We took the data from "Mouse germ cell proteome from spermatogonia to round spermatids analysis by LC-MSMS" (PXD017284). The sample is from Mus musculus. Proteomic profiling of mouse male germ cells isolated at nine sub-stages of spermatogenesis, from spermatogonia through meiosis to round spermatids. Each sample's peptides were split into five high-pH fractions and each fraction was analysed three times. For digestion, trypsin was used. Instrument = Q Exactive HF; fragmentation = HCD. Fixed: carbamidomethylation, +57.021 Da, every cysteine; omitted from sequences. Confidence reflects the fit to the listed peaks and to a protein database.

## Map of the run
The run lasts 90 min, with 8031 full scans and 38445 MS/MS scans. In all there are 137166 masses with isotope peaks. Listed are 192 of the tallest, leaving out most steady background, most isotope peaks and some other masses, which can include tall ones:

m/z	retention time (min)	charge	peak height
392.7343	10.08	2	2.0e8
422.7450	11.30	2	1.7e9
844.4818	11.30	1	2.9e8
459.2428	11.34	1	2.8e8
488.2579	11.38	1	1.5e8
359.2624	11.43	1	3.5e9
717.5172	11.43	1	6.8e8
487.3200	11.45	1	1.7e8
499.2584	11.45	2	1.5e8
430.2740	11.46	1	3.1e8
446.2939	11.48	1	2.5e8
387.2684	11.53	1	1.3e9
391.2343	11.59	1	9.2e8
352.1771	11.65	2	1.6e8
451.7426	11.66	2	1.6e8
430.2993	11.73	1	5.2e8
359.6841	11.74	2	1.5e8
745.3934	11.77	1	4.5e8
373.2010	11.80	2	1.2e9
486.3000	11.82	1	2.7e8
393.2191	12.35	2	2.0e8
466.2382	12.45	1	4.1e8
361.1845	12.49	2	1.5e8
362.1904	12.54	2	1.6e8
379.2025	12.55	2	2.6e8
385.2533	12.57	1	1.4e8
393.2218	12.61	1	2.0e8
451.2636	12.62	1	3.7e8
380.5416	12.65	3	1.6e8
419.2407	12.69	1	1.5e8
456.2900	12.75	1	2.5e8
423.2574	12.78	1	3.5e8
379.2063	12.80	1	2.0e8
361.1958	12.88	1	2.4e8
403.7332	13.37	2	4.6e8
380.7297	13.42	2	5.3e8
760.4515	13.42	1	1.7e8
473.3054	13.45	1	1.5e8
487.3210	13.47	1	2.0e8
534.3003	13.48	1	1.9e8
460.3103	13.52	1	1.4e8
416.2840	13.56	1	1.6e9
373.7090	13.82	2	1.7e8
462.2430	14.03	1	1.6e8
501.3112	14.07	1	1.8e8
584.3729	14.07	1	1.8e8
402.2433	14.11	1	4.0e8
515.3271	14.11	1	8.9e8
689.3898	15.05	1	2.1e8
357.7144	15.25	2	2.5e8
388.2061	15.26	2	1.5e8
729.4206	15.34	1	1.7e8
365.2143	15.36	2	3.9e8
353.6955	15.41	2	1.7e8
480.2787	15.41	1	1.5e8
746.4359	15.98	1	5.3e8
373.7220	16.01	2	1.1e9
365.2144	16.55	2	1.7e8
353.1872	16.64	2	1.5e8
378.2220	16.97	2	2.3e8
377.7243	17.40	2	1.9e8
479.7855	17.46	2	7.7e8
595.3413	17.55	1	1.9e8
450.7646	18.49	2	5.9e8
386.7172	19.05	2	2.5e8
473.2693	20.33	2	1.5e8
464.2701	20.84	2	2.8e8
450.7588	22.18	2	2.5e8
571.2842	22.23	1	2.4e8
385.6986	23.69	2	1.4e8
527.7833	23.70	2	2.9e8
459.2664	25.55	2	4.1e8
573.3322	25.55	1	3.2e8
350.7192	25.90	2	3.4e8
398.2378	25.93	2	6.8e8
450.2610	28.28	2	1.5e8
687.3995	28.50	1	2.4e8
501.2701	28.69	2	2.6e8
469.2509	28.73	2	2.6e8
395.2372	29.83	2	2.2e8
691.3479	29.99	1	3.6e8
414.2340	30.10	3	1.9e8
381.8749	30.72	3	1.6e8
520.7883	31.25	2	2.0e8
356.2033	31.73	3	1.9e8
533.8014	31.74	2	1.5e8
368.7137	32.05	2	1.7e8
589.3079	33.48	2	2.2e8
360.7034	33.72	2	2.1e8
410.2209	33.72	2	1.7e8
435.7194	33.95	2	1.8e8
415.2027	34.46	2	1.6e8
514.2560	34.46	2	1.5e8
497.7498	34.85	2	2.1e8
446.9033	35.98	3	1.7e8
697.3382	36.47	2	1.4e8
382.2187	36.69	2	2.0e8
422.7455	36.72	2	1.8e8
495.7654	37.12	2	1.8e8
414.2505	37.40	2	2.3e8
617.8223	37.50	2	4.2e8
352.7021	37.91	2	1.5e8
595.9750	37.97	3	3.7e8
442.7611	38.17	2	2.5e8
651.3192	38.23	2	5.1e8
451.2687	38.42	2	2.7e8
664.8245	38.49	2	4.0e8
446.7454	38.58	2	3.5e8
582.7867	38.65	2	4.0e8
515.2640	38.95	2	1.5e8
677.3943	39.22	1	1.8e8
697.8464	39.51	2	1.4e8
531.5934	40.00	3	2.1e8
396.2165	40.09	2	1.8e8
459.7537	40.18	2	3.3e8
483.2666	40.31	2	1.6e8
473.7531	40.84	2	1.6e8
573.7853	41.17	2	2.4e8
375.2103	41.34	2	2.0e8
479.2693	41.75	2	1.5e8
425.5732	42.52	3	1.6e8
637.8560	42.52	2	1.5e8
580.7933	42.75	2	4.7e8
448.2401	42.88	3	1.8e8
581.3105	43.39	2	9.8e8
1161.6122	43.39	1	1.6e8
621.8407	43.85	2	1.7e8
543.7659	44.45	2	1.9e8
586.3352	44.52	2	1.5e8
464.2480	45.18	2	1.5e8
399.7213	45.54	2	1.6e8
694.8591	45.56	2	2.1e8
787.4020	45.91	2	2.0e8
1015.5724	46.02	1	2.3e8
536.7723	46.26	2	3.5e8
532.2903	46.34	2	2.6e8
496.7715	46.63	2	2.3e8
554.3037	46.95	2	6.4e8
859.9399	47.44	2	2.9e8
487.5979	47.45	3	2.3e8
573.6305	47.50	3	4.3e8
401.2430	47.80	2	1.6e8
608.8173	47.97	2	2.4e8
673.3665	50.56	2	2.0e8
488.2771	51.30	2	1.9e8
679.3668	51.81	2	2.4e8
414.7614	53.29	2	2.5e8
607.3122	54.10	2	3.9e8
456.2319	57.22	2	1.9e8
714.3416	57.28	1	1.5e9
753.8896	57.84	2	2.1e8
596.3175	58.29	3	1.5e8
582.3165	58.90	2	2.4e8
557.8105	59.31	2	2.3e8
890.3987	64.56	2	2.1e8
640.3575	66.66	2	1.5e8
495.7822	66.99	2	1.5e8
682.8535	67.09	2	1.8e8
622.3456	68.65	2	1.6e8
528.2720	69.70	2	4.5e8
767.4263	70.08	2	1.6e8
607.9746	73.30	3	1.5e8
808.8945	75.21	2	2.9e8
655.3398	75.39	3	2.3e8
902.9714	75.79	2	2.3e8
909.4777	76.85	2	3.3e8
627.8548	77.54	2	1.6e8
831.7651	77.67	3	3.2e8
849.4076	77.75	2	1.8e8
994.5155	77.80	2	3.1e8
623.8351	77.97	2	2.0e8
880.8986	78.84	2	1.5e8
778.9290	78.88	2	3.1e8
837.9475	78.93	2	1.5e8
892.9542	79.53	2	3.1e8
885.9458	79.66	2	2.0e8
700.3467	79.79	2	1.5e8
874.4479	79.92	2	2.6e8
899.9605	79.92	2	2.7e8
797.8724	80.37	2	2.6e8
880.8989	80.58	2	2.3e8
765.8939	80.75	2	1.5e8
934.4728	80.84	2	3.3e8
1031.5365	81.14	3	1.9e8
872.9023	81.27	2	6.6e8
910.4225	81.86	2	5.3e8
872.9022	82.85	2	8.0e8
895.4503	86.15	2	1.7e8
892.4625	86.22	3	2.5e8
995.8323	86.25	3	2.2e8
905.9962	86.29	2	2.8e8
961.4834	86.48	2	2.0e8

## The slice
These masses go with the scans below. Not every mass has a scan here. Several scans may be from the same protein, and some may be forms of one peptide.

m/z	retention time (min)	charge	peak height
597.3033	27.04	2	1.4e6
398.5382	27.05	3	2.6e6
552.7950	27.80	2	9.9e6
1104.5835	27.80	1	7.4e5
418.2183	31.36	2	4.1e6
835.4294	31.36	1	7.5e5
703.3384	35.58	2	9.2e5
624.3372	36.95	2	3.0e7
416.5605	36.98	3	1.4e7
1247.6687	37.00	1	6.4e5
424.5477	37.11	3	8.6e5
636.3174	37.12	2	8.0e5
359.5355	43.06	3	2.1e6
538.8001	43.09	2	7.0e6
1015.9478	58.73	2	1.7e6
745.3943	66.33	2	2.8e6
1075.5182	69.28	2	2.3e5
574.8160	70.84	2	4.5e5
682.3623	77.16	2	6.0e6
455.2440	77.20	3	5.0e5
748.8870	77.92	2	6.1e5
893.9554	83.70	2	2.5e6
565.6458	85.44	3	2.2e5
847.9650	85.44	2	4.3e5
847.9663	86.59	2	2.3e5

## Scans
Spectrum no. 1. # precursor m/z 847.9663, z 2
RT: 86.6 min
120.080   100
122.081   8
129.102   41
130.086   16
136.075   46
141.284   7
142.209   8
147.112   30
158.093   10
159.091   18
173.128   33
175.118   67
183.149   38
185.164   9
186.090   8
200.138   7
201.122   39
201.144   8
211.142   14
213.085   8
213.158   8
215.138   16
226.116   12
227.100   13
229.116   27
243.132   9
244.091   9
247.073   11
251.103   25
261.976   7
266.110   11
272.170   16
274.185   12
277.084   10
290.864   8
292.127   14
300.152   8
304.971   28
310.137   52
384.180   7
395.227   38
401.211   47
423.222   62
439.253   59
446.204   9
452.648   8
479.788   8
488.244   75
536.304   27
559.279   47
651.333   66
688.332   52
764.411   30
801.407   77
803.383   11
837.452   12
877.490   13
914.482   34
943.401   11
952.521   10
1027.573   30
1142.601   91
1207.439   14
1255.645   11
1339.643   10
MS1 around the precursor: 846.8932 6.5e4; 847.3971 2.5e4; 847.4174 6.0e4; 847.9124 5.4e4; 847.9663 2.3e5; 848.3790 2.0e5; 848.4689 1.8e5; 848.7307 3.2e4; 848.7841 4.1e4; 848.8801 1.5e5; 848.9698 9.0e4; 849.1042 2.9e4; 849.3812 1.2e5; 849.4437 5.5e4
Potential peptides:
* QTPLIDLLLEASPER (0.99)
Source protein: WD repeat and FYVE domain-containing protein 3 (Wdfy3, Q6VNB8)
Labelled peaks: [(158.093, "y1-NH3"), (175.118, "y1"), (183.149, "internal PL-CO"), (201.122, "internal ID-CO"), (211.142, "internal PL"), (213.085, "b2-NH3"), (215.138, "internal LE-CO"), (227.100, "internal PE"), (229.116, "internal ID"), (243.132, "internal LE"), (310.137, "b3-NH3"), (401.211, "y3"), (423.222, "b4-NH3"), (439.253, "internal PLID"), (488.244, "y4"), (536.304, "b5-NH3"), (559.279, "y5"), (651.333, "b6-NH3"), (764.411, "b7-NH3"), (801.407, "y7"), (914.482, "y8"), (1027.573, "y9"), (1142.601, "y10")]

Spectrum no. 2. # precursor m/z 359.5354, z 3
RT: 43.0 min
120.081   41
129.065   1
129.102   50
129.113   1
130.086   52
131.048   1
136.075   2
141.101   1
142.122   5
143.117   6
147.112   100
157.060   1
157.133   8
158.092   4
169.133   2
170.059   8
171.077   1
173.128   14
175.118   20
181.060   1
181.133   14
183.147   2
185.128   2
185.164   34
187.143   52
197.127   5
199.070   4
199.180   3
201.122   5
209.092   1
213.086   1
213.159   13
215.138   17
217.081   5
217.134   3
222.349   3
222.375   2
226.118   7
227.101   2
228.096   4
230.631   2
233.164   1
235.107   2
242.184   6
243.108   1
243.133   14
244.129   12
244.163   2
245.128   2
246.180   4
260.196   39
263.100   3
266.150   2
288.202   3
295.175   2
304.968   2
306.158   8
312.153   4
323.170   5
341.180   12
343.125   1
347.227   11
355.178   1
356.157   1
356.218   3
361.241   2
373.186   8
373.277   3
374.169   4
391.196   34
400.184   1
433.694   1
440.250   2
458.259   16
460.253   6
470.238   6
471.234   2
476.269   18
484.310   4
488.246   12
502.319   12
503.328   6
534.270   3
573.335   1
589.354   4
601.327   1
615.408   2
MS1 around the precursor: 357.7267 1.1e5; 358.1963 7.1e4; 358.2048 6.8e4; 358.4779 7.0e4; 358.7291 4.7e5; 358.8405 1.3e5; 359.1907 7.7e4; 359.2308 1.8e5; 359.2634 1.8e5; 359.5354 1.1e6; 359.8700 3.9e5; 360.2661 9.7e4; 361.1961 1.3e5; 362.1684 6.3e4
Potential peptides:
* KDFPLESIK (0.99)
Source protein: Pinin (Pnn, O35691)
Labelled peaks: [(120.081, "imm. F"), (129.102, "y1-H2O"), (130.086, "y1-NH3"), (147.112, "y1"), (173.128, "internal SI-CO"), (199.070, "internal ES-H2O"), (201.122, "internal SI"), (215.138, "internal LE-CO"), (217.081, "internal ES"), (217.134, "internal FP-CO"), (226.118, "b2-H2O"), (227.101, "b2-NH3"), (235.107, "internal DF-CO"), (242.184, "y2-H2O"), (243.133, "internal LE"), (244.129, "b2"), (245.128, "internal FP"), (260.196, "y2"), (263.100, "internal DF"), (347.227, "y3"), (373.186, "b3-H2O"), (374.169, "b3-NH3"), (391.196, "b3"), (458.259, "y4-H2O"), (460.253, "a4"), (470.238, "b4-H2O"), (476.269, "y4"), (488.246, "b4"), (573.335, "a5"), (589.354, "y5"), (601.327, "b5")]

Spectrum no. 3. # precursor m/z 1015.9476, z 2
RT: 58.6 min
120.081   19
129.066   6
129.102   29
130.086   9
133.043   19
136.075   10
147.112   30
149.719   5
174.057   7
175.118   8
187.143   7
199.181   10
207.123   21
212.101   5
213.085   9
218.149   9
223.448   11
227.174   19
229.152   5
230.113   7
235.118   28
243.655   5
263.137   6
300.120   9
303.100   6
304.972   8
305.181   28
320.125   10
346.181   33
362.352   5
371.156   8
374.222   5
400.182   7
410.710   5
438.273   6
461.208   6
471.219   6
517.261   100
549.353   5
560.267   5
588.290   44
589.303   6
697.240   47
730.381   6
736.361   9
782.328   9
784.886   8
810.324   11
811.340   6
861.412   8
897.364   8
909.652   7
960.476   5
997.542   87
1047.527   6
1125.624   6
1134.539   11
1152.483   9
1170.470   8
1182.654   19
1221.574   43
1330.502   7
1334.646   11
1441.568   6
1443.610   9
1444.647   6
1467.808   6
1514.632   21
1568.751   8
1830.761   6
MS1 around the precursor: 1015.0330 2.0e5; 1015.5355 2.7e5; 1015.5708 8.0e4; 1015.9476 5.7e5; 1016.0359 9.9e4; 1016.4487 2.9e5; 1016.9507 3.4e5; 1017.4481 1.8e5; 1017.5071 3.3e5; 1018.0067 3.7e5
Potential peptides:
* [Acetyl]-MECPHLSSSVCIAPDSAK (0.99)
Source protein: Ubiquitin carboxyl-terminal hydrolase 3 (Usp3, Q91W36)
Labelled peaks: [(129.102, "y1-H2O"), (130.086, "y1-NH3"), (133.043, "imm. C(cam)"), (147.112, "y1"), (174.057, "b1"), (207.123, "internal PH-CO"), (213.085, "internal PD"), (218.149, "y2"), (235.118, "internal PH"), (300.120, "internal PDS"), (303.100, "b2"), (305.181, "y3"), (371.156, "internal APDS"), (517.261, "y5"), (588.290, "y6"), (697.240, "b5"), (736.361, "y14 2+"), (782.328, "a6"), (784.886, "y15 2+"), (810.324, "b6"), (861.412, "y8"), (897.364, "b7"), (960.476, "y9"), (1134.539, "y11"), (1152.483, "b10-H2O"), (1221.574, "y12"), (1330.502, "b11"), (1334.646, "y13"), (1443.610, "b12"), (1514.632, "b13"), (1568.751, "y15")]
Likely interfering peptide: LLFDETQGKPAVAVVDNGR [z=2] - y1 175.118, b2 227.174, y3 346.181, y4 461.208, y7 730.381, y10 997.542, y12 1182.654

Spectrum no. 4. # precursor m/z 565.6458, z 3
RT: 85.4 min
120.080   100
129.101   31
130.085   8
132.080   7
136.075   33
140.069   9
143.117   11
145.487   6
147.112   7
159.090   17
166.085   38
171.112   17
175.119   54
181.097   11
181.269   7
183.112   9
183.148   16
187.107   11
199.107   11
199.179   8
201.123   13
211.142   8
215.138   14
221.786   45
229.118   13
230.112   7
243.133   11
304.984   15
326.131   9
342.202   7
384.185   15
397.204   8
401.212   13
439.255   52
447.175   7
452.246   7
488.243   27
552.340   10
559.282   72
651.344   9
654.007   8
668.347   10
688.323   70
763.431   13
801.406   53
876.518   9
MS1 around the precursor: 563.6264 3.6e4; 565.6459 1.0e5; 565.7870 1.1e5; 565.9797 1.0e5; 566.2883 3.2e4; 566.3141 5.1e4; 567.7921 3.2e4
Same neutral mass as scan 1, in a different charge state. The peaks in common include that scan's y1, y3, y4, y5 and y7.
Potential peptides:
* QTPLIDLLLEASPER (0.99)
Source protein: WD repeat and FYVE domain-containing protein 3 (Wdfy3, Q6VNB8)
Labelled peaks: [(175.119, "y1"), (230.112, "b2"), (342.202, "internal LID"), (384.185, "y3-NH3"), (401.212, "y3"), (439.255, "internal PLID"), (488.243, "y4"), (552.340, "internal PLIDL"), (559.282, "y5"), (688.323, "y6"), (763.431, "b7-H2O"), (801.406, "y7"), (876.518, "b8-H2O")]

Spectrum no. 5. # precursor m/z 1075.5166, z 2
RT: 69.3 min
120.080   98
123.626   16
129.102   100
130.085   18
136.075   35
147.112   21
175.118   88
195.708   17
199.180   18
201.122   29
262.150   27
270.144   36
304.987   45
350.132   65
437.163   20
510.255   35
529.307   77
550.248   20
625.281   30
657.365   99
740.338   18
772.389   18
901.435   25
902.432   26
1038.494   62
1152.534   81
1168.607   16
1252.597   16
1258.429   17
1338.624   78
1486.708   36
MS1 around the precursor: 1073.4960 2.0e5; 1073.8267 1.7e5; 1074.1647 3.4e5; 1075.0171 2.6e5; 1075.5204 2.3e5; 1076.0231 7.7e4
Potential peptides:
* LSSFDLFSVNHEDQPAVSR via the M+2 peak (0.99)
Source protein: Meiosis regulator and mRNA stability factor 1 (Marf1, Q8BJ34)
Labelled peaks: [(120.080, "imm. F"), (175.118, "y1"), (201.122, "b2"), (262.150, "y2"), (270.144, "b3-H2O"), (350.132, "internal SFD"), (437.163, "internal SSFD"), (529.307, "y5"), (550.248, "b5"), (657.365, "y6"), (772.389, "y7"), (901.435, "y8"), (902.432, "y8 M+1"), (1038.494, "y9"), (1152.534, "y10"), (1338.624, "y12")]

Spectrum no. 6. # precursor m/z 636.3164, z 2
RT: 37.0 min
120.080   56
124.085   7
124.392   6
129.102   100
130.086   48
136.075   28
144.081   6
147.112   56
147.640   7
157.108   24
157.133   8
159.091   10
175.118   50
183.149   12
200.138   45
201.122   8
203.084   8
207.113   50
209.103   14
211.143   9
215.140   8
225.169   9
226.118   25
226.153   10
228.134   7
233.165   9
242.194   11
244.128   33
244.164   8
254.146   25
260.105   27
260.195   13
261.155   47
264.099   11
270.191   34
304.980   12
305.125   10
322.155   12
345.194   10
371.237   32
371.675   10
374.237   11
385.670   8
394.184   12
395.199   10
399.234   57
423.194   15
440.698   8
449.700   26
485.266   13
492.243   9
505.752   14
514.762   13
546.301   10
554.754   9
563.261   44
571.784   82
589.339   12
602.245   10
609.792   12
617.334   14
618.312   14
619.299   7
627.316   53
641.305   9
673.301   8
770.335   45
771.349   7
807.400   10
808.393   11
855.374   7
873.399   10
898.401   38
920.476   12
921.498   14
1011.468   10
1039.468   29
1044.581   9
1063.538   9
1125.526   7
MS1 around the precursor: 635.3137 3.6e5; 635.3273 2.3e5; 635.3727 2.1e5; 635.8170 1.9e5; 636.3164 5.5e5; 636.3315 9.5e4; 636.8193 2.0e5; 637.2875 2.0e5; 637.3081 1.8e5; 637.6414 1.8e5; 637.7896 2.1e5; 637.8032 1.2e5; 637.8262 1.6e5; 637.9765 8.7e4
Potential peptides:
* RIEFAEQINK with an aluminium ion in place of three protons (+23.958 Da) (unlocalised) (0.90)
Source protein: Pinin (Pnn, O35691)
Labelled peaks: [(120.080, "imm. F"), (129.102, "y1-H2O"), (130.086, "y1-NH3"), (147.112, "y1"), (200.138, "internal IN-CO"), (228.134, "internal IN"), (242.194, "a2"), (244.128, "y2-NH3"), (261.155, "y2"), (270.191, "b2"), (371.237, "a3"), (374.237, "y3"), (385.670, "b6 2+"), (399.234, "b3"), (440.698, "b7-H2O 2+"), (449.700, "b7 2+"), (485.266, "y4-NH3"), (546.301, "b4"), (554.754, "b9-NH3 2+"), (563.261, "b9 2+"), (589.339, "a5"), (617.334, "b5"), (627.316, "p-H2O 2+"), (770.335, "b6"), (855.374, "y7-H2O"), (873.399, "y7"), (898.401, "b7"), (1011.468, "b8"), (1125.526, "b9")]

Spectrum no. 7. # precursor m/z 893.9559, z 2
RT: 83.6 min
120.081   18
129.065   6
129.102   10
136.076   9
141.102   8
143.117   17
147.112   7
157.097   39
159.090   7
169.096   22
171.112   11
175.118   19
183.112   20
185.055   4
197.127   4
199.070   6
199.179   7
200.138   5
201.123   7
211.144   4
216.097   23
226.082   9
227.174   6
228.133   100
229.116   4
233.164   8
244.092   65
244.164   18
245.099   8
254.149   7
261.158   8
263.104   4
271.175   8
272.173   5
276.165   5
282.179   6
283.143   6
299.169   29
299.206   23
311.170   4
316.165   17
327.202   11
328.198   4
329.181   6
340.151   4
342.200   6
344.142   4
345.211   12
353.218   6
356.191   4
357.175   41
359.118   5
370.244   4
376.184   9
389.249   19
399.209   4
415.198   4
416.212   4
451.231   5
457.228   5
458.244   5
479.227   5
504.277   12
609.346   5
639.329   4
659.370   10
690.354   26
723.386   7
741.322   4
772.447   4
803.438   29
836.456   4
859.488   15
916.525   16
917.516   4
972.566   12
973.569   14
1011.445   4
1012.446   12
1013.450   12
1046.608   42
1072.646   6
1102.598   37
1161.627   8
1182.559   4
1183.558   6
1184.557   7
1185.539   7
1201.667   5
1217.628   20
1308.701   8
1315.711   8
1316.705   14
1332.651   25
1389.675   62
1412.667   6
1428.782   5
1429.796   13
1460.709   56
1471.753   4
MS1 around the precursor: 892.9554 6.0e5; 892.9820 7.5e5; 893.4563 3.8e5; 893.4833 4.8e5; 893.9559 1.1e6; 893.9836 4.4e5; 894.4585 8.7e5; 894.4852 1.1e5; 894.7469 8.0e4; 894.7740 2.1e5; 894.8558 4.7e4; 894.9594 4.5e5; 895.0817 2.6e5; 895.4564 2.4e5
Potential peptides:
* VGAVAGN[Deamidated]DWIIWDITR (0.99)
Source protein: Nucleoporin Nup37 (Nup37, Q9CWU9)
Labelled peaks: [(129.102, "a2"), (157.097, "b2"), (159.090, "imm. W"), (175.118, "y1"), (200.138, "a3"), (228.133, "b3"), (244.092, "internal AGN[Deamidated]"), (276.165, "y2"), (299.169, "internal GAVA"), (299.206, "a4"), (327.202, "b4"), (359.118, "internal AGN[Deamidated]D"), (389.249, "y3"), (415.198, "internal DWI"), (504.277, "y4"), (690.354, "y5"), (803.438, "y6"), (916.525, "y7"), (1102.598, "y8"), (1217.628, "y9"), (1332.651, "y10"), (1389.675, "y11"), (1460.709, "y12")]

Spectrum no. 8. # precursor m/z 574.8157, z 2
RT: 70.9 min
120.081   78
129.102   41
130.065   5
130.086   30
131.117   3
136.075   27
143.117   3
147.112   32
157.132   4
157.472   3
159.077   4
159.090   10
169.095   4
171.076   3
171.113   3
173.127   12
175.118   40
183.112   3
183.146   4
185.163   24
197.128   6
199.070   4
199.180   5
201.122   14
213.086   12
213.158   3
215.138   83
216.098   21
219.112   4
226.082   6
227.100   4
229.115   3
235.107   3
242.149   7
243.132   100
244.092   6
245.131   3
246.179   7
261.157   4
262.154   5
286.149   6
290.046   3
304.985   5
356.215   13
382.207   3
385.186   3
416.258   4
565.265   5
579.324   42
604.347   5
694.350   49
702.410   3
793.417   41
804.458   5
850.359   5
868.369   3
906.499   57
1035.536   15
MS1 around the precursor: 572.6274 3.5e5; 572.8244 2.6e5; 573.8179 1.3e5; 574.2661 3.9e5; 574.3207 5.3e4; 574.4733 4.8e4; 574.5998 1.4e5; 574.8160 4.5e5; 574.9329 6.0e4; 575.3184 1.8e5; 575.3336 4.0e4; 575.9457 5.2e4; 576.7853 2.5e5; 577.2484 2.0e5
Potential peptides:
* LELVDYLQR (0.99)
Source protein: FAST kinase domain-containing protein 3, mitochondrial (Fastkd3, Q8BSN9)
Labelled peaks: [(136.075, "imm. Y"), (175.118, "y1"), (185.163, "internal LV-CO"), (213.158, "internal LV"), (215.138, "a2"), (242.149, "internal LQ"), (243.132, "b2"), (286.149, "y2-NH3"), (356.215, "b3"), (416.258, "y3"), (579.324, "y4"), (694.350, "y5"), (793.417, "y6"), (906.499, "y7"), (1035.536, "y8")]

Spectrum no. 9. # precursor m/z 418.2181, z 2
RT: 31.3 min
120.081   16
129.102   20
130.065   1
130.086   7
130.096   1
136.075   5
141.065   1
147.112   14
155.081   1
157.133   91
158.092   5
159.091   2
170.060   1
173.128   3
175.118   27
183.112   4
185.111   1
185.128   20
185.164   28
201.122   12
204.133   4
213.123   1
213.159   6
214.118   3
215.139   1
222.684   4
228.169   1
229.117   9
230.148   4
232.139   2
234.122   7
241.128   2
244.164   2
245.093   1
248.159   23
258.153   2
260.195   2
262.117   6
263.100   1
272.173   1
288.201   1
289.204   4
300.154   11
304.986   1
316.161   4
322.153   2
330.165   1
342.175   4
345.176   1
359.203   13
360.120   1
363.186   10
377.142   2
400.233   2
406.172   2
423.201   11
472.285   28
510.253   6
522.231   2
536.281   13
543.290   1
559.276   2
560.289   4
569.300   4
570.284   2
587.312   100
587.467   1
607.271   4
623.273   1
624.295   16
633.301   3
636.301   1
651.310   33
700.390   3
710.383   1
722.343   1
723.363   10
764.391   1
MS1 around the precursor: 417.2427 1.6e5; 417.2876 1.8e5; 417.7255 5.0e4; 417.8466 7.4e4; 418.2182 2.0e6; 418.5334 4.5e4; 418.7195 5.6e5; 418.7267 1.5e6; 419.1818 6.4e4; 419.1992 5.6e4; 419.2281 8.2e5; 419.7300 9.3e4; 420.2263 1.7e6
Potential peptides:
* ALDLTM[Oxidation]R (0.99)
Source protein: Cytochrome b-c1 complex subunit 7 (Uqcrb, Q9D855)
Labelled peaks: [(157.133, "a2"), (158.092, "y1-NH3"), (175.118, "y1"), (185.128, "b2"), (258.153, "y2-CH4SO"), (300.154, "b3"), (322.153, "y2"), (330.165, "internal DLT"), (359.203, "y3-CH4SO"), (406.172, "y3-NH3"), (423.201, "y3"), (472.285, "y4-CH4SO"), (536.281, "y4"), (587.312, "y5-CH4SO"), (633.301, "y5-H2O"), (651.310, "y5"), (700.390, "y6-CH4SO"), (764.391, "y6")]

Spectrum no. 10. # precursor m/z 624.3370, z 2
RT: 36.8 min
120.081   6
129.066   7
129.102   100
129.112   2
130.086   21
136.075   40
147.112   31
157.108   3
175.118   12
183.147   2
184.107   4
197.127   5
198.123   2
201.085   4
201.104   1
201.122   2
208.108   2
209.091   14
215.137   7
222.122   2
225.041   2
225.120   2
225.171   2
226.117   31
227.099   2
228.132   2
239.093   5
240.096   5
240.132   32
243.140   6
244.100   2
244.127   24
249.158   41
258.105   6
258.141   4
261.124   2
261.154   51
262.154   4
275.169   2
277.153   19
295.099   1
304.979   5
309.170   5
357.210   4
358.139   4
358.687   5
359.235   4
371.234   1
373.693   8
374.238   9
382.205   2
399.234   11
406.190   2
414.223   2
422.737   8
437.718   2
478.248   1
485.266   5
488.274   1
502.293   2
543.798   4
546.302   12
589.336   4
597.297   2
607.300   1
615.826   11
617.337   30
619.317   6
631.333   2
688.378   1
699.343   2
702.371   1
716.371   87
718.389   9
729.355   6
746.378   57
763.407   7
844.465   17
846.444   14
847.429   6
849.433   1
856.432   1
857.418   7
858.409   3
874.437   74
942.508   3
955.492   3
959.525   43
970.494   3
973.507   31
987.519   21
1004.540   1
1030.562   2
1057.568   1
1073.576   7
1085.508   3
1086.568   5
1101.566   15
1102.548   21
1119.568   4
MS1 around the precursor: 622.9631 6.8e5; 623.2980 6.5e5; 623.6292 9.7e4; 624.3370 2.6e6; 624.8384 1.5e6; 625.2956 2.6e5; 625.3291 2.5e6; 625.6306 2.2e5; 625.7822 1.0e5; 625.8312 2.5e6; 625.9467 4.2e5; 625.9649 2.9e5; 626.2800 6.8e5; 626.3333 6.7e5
Relative to scan 6, the neutral mass is about 23.96 Da lighter. The peaks in common include that scan's b3, b4, b5, y1, y2 and y3. Moved by the same mass, divided by the ion's charge: that scan's b6 to 746.378, b6 2+ to 373.693, b7 to 874.437, b7 2+ to 437.718, b8 to 987.519.
Potential peptides:
* RIEFAEQINK (0.99)
Source protein: Pinin (Pnn, O35691)
Labelled peaks: [(120.081, "imm. F"), (129.102, "y1-H2O"), (129.112, "a1"), (130.086, "y1-NH3"), (147.112, "y1"), (244.127, "y2-NH3"), (261.154, "y2"), (309.170, "b5 2+"), (357.210, "y3-NH3"), (371.234, "a3"), (373.693, "b6 2+"), (374.238, "y3"), (382.205, "b3-NH3"), (399.234, "b3"), (437.718, "b7 2+"), (485.266, "y4-NH3"), (502.293, "y4"), (546.302, "b4"), (615.826, "p-NH3 2+"), (617.337, "b5"), (631.333, "y5"), (702.371, "y6"), (729.355, "b6-NH3"), (746.378, "b6"), (846.444, "a7"), (849.433, "y7"), (856.432, "b7-H2O"), (857.418, "b7-NH3"), (874.437, "b7"), (959.525, "a8"), (970.494, "b8-NH3"), (987.519, "b8"), (1073.576, "y9-H2O"), (1101.566, "b9")]

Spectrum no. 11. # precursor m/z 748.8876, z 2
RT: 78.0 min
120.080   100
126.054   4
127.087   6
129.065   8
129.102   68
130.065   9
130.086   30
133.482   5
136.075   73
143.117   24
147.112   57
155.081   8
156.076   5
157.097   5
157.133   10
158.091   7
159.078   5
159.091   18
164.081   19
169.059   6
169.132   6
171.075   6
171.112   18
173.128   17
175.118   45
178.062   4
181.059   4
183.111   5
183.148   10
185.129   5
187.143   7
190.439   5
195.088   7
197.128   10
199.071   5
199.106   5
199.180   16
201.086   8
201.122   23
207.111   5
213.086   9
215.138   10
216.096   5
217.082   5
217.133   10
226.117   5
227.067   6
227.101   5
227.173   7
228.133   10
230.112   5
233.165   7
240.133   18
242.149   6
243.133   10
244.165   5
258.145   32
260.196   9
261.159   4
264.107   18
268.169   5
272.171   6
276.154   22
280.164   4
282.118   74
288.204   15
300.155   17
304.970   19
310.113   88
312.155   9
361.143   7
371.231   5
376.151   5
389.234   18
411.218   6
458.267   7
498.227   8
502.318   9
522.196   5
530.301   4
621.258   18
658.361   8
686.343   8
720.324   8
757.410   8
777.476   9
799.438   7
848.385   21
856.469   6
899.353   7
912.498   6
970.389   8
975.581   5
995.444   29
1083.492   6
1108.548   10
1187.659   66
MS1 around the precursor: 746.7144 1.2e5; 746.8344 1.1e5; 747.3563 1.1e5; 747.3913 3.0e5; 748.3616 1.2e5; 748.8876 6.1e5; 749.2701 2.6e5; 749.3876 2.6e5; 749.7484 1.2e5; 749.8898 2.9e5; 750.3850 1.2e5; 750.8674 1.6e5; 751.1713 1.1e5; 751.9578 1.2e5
Potential peptides:
* N[Deamidated]GHPDVVQFLLEK (0.95)
Source protein: NAD-capped RNA hydrolase NUDT12 (Nudt12, Q9DCN1)
Labelled peaks: [(120.080, "imm. F"), (129.102, "y1-H2O"), (130.086, "y1-NH3"), (147.112, "y1"), (195.088, "internal GH"), (199.180, "internal LL-CO"), (213.086, "internal PD"), (215.138, "internal LE-CO"), (227.173, "internal LL"), (228.133, "internal VQ"), (233.165, "internal FL-CO"), (243.133, "internal LE"), (258.145, "y2-H2O"), (261.159, "internal FL"), (276.154, "y2"), (282.118, "a3"), (310.113, "b3"), (312.155, "internal PDV"), (371.231, "y3-H2O"), (389.234, "y3"), (411.218, "internal PDVV"), (498.227, "b9 2+"), (502.318, "y4"), (522.196, "b5"), (621.258, "b6"), (686.343, "internal PDVVQF"), (720.324, "b7"), (848.385, "b8"), (975.581, "y8"), (995.444, "b9"), (1108.548, "b10"), (1187.659, "y10")]

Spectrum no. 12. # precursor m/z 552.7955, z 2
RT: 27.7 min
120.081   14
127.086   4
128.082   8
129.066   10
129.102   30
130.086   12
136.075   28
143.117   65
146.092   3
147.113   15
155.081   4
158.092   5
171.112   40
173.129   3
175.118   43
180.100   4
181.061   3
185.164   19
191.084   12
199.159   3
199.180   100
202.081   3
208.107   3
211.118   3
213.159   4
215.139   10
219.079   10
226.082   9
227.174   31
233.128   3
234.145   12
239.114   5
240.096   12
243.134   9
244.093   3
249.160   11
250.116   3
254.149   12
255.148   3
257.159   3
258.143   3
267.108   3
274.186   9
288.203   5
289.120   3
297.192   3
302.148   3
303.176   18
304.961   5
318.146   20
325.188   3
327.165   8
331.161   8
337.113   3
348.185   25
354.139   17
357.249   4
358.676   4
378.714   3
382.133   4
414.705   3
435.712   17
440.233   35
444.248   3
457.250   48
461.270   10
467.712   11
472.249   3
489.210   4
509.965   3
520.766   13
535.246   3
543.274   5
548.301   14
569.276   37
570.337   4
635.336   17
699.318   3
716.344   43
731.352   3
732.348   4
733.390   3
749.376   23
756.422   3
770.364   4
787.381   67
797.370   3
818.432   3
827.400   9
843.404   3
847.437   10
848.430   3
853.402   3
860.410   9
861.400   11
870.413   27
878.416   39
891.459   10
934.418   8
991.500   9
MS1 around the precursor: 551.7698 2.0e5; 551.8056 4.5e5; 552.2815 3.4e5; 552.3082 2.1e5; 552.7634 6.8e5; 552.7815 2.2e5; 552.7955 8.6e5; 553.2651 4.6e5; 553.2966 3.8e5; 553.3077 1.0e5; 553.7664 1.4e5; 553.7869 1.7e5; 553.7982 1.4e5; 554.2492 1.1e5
Potential peptides:
* LLENSSLNSK (0.99)
Source protein: Ubiquitin carboxyl-terminal hydrolase 3 (Usp3, Q91W36)
Labelled peaks: [(129.102, "y1-H2O"), (130.086, "y1-NH3"), (147.113, "y1"), (199.180, "a2"), (227.174, "b2"), (234.145, "y2"), (331.161, "y3-NH3"), (348.185, "y3"), (461.270, "y4"), (548.301, "y5"), (635.336, "y6"), (732.348, "y7-NH3"), (749.376, "y7"), (860.410, "y8-H2O"), (878.416, "y8"), (991.500, "y9")]
Likely interfering peptide: GLM[Oxidation]AFEHQR [z=2] - b2 171.112, y1 175.118, y2 303.176, b3 318.146, y3 440.233, y4 569.276, y5 716.344, y6 787.381, y7 934.418

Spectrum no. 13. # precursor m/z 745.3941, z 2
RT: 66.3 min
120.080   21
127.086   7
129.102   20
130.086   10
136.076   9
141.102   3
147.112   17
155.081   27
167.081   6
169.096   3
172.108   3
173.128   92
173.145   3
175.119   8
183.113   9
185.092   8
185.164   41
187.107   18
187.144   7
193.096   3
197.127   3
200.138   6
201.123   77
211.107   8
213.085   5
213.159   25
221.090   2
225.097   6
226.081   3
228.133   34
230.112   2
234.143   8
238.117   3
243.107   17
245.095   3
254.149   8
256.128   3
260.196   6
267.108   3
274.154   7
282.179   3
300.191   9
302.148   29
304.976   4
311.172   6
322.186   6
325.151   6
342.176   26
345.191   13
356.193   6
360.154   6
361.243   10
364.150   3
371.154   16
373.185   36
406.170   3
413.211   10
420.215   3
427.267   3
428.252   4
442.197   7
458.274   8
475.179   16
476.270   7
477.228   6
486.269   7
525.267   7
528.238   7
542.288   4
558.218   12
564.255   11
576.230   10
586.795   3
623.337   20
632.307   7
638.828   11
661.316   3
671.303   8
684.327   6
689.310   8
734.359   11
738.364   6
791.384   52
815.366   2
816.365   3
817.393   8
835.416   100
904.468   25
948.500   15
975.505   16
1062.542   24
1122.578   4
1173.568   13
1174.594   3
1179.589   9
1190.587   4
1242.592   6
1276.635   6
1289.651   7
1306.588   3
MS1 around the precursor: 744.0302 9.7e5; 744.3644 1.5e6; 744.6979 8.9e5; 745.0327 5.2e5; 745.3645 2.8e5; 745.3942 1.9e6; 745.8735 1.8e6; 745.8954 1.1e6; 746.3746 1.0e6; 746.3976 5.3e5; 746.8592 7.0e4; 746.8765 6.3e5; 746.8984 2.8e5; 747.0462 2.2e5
Potential peptides:
* TVVQNIPDFDTIK (0.99)
Source protein: Protein kintoun (Dnaaf2, Q8BPI1)
Labelled peaks: [(120.080, "imm. F"), (129.102, "y1-H2O"), (130.086, "y1-NH3"), (147.112, "y1"), (173.128, "a2"), (183.113, "b2-H2O"), (201.123, "b2"), (260.196, "y2"), (282.179, "b3-H2O"), (300.191, "b3"), (342.176, "internal VQN"), (356.193, "internal QNI"), (360.154, "internal PDF"), (361.243, "y3"), (364.150, "internal FDT"), (428.252, "b4"), (475.179, "internal PDFD"), (476.270, "y4"), (525.267, "b5-NH3"), (542.288, "b5"), (576.230, "internal PDFDT"), (586.795, "y10-H2O 2+"), (623.337, "y5"), (689.310, "internal PDFDTI"), (738.364, "y6"), (835.416, "y7"), (948.500, "y8"), (1062.542, "y9"), (1173.568, "y10-NH3")]
Likely interfering peptide: DVPGFAIGGLSGGESK [z=2] - y2 234.143, y5 477.228, y9 791.384, y10 904.468, y11 975.505, y12 1122.578, y13 1179.589

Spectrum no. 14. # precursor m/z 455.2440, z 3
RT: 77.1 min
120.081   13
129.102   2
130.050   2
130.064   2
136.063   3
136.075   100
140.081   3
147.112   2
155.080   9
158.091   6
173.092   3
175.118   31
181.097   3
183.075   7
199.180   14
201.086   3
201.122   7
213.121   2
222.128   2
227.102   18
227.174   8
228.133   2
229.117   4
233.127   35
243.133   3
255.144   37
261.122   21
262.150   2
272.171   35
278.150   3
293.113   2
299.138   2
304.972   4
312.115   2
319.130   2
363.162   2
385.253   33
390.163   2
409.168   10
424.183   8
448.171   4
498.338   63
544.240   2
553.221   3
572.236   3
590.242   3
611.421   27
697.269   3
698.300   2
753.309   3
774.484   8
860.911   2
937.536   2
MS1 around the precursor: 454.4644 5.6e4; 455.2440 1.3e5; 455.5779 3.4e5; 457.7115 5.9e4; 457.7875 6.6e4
Potential peptides:
* EAEPYYLLLPR (0.99)
Source protein: Autophagy protein 5 (Atg5, Q99J83)
Labelled peaks: [(136.075, "imm. Y"), (158.091, "y1-NH3"), (173.092, "a2"), (175.118, "y1"), (183.075, "b2-H2O"), (199.180, "internal LL-CO"), (201.086, "b2"), (227.102, "internal EP"), (227.174, "internal LL"), (233.127, "internal PY-CO"), (255.144, "y2-NH3"), (261.122, "internal PY"), (272.171, "y2"), (312.115, "b3-H2O"), (385.253, "y3"), (390.163, "internal EPY"), (409.168, "b4-H2O"), (424.183, "internal PYY"), (498.338, "y4"), (572.236, "b5-H2O"), (590.242, "b5"), (611.421, "y5"), (753.309, "b6"), (774.484, "y6")]

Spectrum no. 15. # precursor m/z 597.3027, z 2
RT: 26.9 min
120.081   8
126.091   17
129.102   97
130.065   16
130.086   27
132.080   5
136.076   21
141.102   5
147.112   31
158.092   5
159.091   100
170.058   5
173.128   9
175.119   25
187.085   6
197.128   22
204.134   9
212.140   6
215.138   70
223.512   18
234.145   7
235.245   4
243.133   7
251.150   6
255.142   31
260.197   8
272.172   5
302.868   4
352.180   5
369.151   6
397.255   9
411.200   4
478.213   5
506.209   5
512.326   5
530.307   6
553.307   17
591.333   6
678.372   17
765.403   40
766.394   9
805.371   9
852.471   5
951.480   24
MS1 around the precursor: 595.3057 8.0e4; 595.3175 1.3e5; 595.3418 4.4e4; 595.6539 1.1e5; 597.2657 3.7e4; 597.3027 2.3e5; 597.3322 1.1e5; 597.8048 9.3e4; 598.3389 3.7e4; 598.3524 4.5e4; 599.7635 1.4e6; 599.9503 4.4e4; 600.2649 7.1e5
Potential peptides:
* ELWSSGHHLK (0.99)
Source protein: WD repeat-containing protein 55 (Wdr55, Q9CX97)
Labelled peaks: [(129.102, "y1-H2O"), (130.086, "y1-NH3"), (147.112, "y1"), (159.091, "imm. W"), (215.138, "a2"), (243.133, "b2"), (251.150, "internal HL"), (260.197, "y2"), (369.151, "internal SSGH"), (397.255, "y3"), (411.200, "b3-H2O"), (591.333, "y5"), (678.372, "y6"), (765.403, "y7"), (951.480, "y8")]

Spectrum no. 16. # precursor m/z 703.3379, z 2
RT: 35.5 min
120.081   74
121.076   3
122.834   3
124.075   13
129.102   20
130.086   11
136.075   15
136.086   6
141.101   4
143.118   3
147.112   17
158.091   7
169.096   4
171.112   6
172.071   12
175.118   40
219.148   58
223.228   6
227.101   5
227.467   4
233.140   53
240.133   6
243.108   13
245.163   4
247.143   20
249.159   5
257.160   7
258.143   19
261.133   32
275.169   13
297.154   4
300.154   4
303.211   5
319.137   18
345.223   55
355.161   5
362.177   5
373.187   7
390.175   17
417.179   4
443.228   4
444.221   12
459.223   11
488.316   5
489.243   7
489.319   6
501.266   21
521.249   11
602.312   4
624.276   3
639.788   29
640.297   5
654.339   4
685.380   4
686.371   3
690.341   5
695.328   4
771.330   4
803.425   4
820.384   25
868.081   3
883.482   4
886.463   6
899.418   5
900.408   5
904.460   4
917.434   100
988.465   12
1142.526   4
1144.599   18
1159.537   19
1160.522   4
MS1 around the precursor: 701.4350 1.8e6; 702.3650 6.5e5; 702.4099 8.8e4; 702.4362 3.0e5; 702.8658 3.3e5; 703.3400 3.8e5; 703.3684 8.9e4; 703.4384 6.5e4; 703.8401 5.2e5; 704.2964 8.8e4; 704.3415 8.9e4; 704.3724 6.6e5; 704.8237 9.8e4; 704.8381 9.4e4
Potential peptides:
* VFGNAPPNTMTEK (0.99)
Source protein: WD repeat and FYVE domain-containing protein 3 (Wdfy3, Q6VNB8)
Labelled peaks: [(120.081, "imm. F"), (129.102, "y1-H2O"), (130.086, "y1-NH3"), (141.101, "internal AP-CO"), (147.112, "y1"), (169.096, "internal AP"), (172.071, "internal GN"), (219.148, "a2"), (243.108, "internal GNA"), (247.143, "b2"), (258.143, "y2-H2O"), (319.137, "internal FGN"), (390.175, "internal FGNA"), (459.223, "y8 2+"), (489.243, "b5"), (820.384, "y7"), (899.418, "y8-H2O"), (900.408, "y8-NH3"), (917.434, "y8"), (988.465, "y9"), (1142.526, "y11-NH3"), (1159.537, "y11")]

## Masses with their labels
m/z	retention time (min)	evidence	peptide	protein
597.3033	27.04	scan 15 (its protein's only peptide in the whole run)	ELWSSGHHLK	Wdr55 (rests on one peptide)
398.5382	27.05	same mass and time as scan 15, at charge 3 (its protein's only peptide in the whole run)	ELWSSGHHLK	Wdr55 (rests on one peptide)
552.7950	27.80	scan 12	LLENSSLNSK	Usp3
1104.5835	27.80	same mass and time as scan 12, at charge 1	LLENSSLNSK	Usp3
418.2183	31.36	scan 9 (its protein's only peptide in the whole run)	ALDLTM[Oxidation]R	Uqcrb (rests on one peptide)
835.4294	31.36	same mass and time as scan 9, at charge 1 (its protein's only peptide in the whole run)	ALDLTM[Oxidation]R	Uqcrb (rests on one peptide)
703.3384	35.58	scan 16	VFGNAPPNTMTEK	Wdfy3
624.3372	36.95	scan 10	RIEFAEQINK	Pnn
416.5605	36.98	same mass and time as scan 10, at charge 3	RIEFAEQINK	Pnn
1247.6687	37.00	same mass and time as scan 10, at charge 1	RIEFAEQINK	Pnn
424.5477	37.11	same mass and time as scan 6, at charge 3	RIEFAEQINK and an aluminium ion in place of three protons (+23.958 Da), position not fixed by the fragments	Pnn
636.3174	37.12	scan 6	RIEFAEQINK with an aluminium ion in place of three protons (+23.958 Da) (unlocalised)	Pnn
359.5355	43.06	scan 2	KDFPLESIK	Pnn
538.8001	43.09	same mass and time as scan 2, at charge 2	KDFPLESIK	Pnn
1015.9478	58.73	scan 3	[Acetyl]-MECPHLSSSVCIAPDSAK	Usp3
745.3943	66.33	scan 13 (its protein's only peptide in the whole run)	TVVQNIPDFDTIK	Dnaaf2 (rests on one peptide)
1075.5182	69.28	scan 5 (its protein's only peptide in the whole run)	LSSFDLFSVNHEDQPAVSR via the M+2 peak	Marf1 (rests on one peptide)
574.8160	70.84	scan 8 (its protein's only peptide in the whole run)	LELVDYLQR	Fastkd3 (rests on one peptide)
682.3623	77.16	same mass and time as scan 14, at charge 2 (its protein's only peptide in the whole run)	EAEPYYLLLPR	Atg5 (rests on one peptide)
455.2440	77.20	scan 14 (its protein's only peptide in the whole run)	EAEPYYLLLPR	Atg5 (rests on one peptide)
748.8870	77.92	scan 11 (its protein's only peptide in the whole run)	N[Deamidated]GHPDVVQFLLEK	Nudt12 (rests on one peptide)
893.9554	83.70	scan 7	VGAVAGN[Deamidated]DWIIWDITR	Nup37
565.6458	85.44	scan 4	QTPLIDLLLEASPER	Wdfy3
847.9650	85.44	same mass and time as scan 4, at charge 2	QTPLIDLLLEASPER	Wdfy3
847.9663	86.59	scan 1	QTPLIDLLLEASPER	Wdfy3

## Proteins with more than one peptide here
- Scans 1, 4 and 16: 2 peptides of WD repeat and FYVE domain-containing protein 3 (Wdfy3, Q6VNB8). These scans cover residues 61-73 and 1982-1996 of its 3508 residues.
- Scans 2, 6 and 10: 2 peptides of Pinin (Pnn, O35691). These scans cover residues 270-279 and 536-544 of its 725 residues.
- Scans 3 and 12: 2 peptides of Ubiquitin carboxyl-terminal hydrolase 3 (Usp3, Q91W36). These scans cover residues 1-18 and 136-145 of its 520 residues.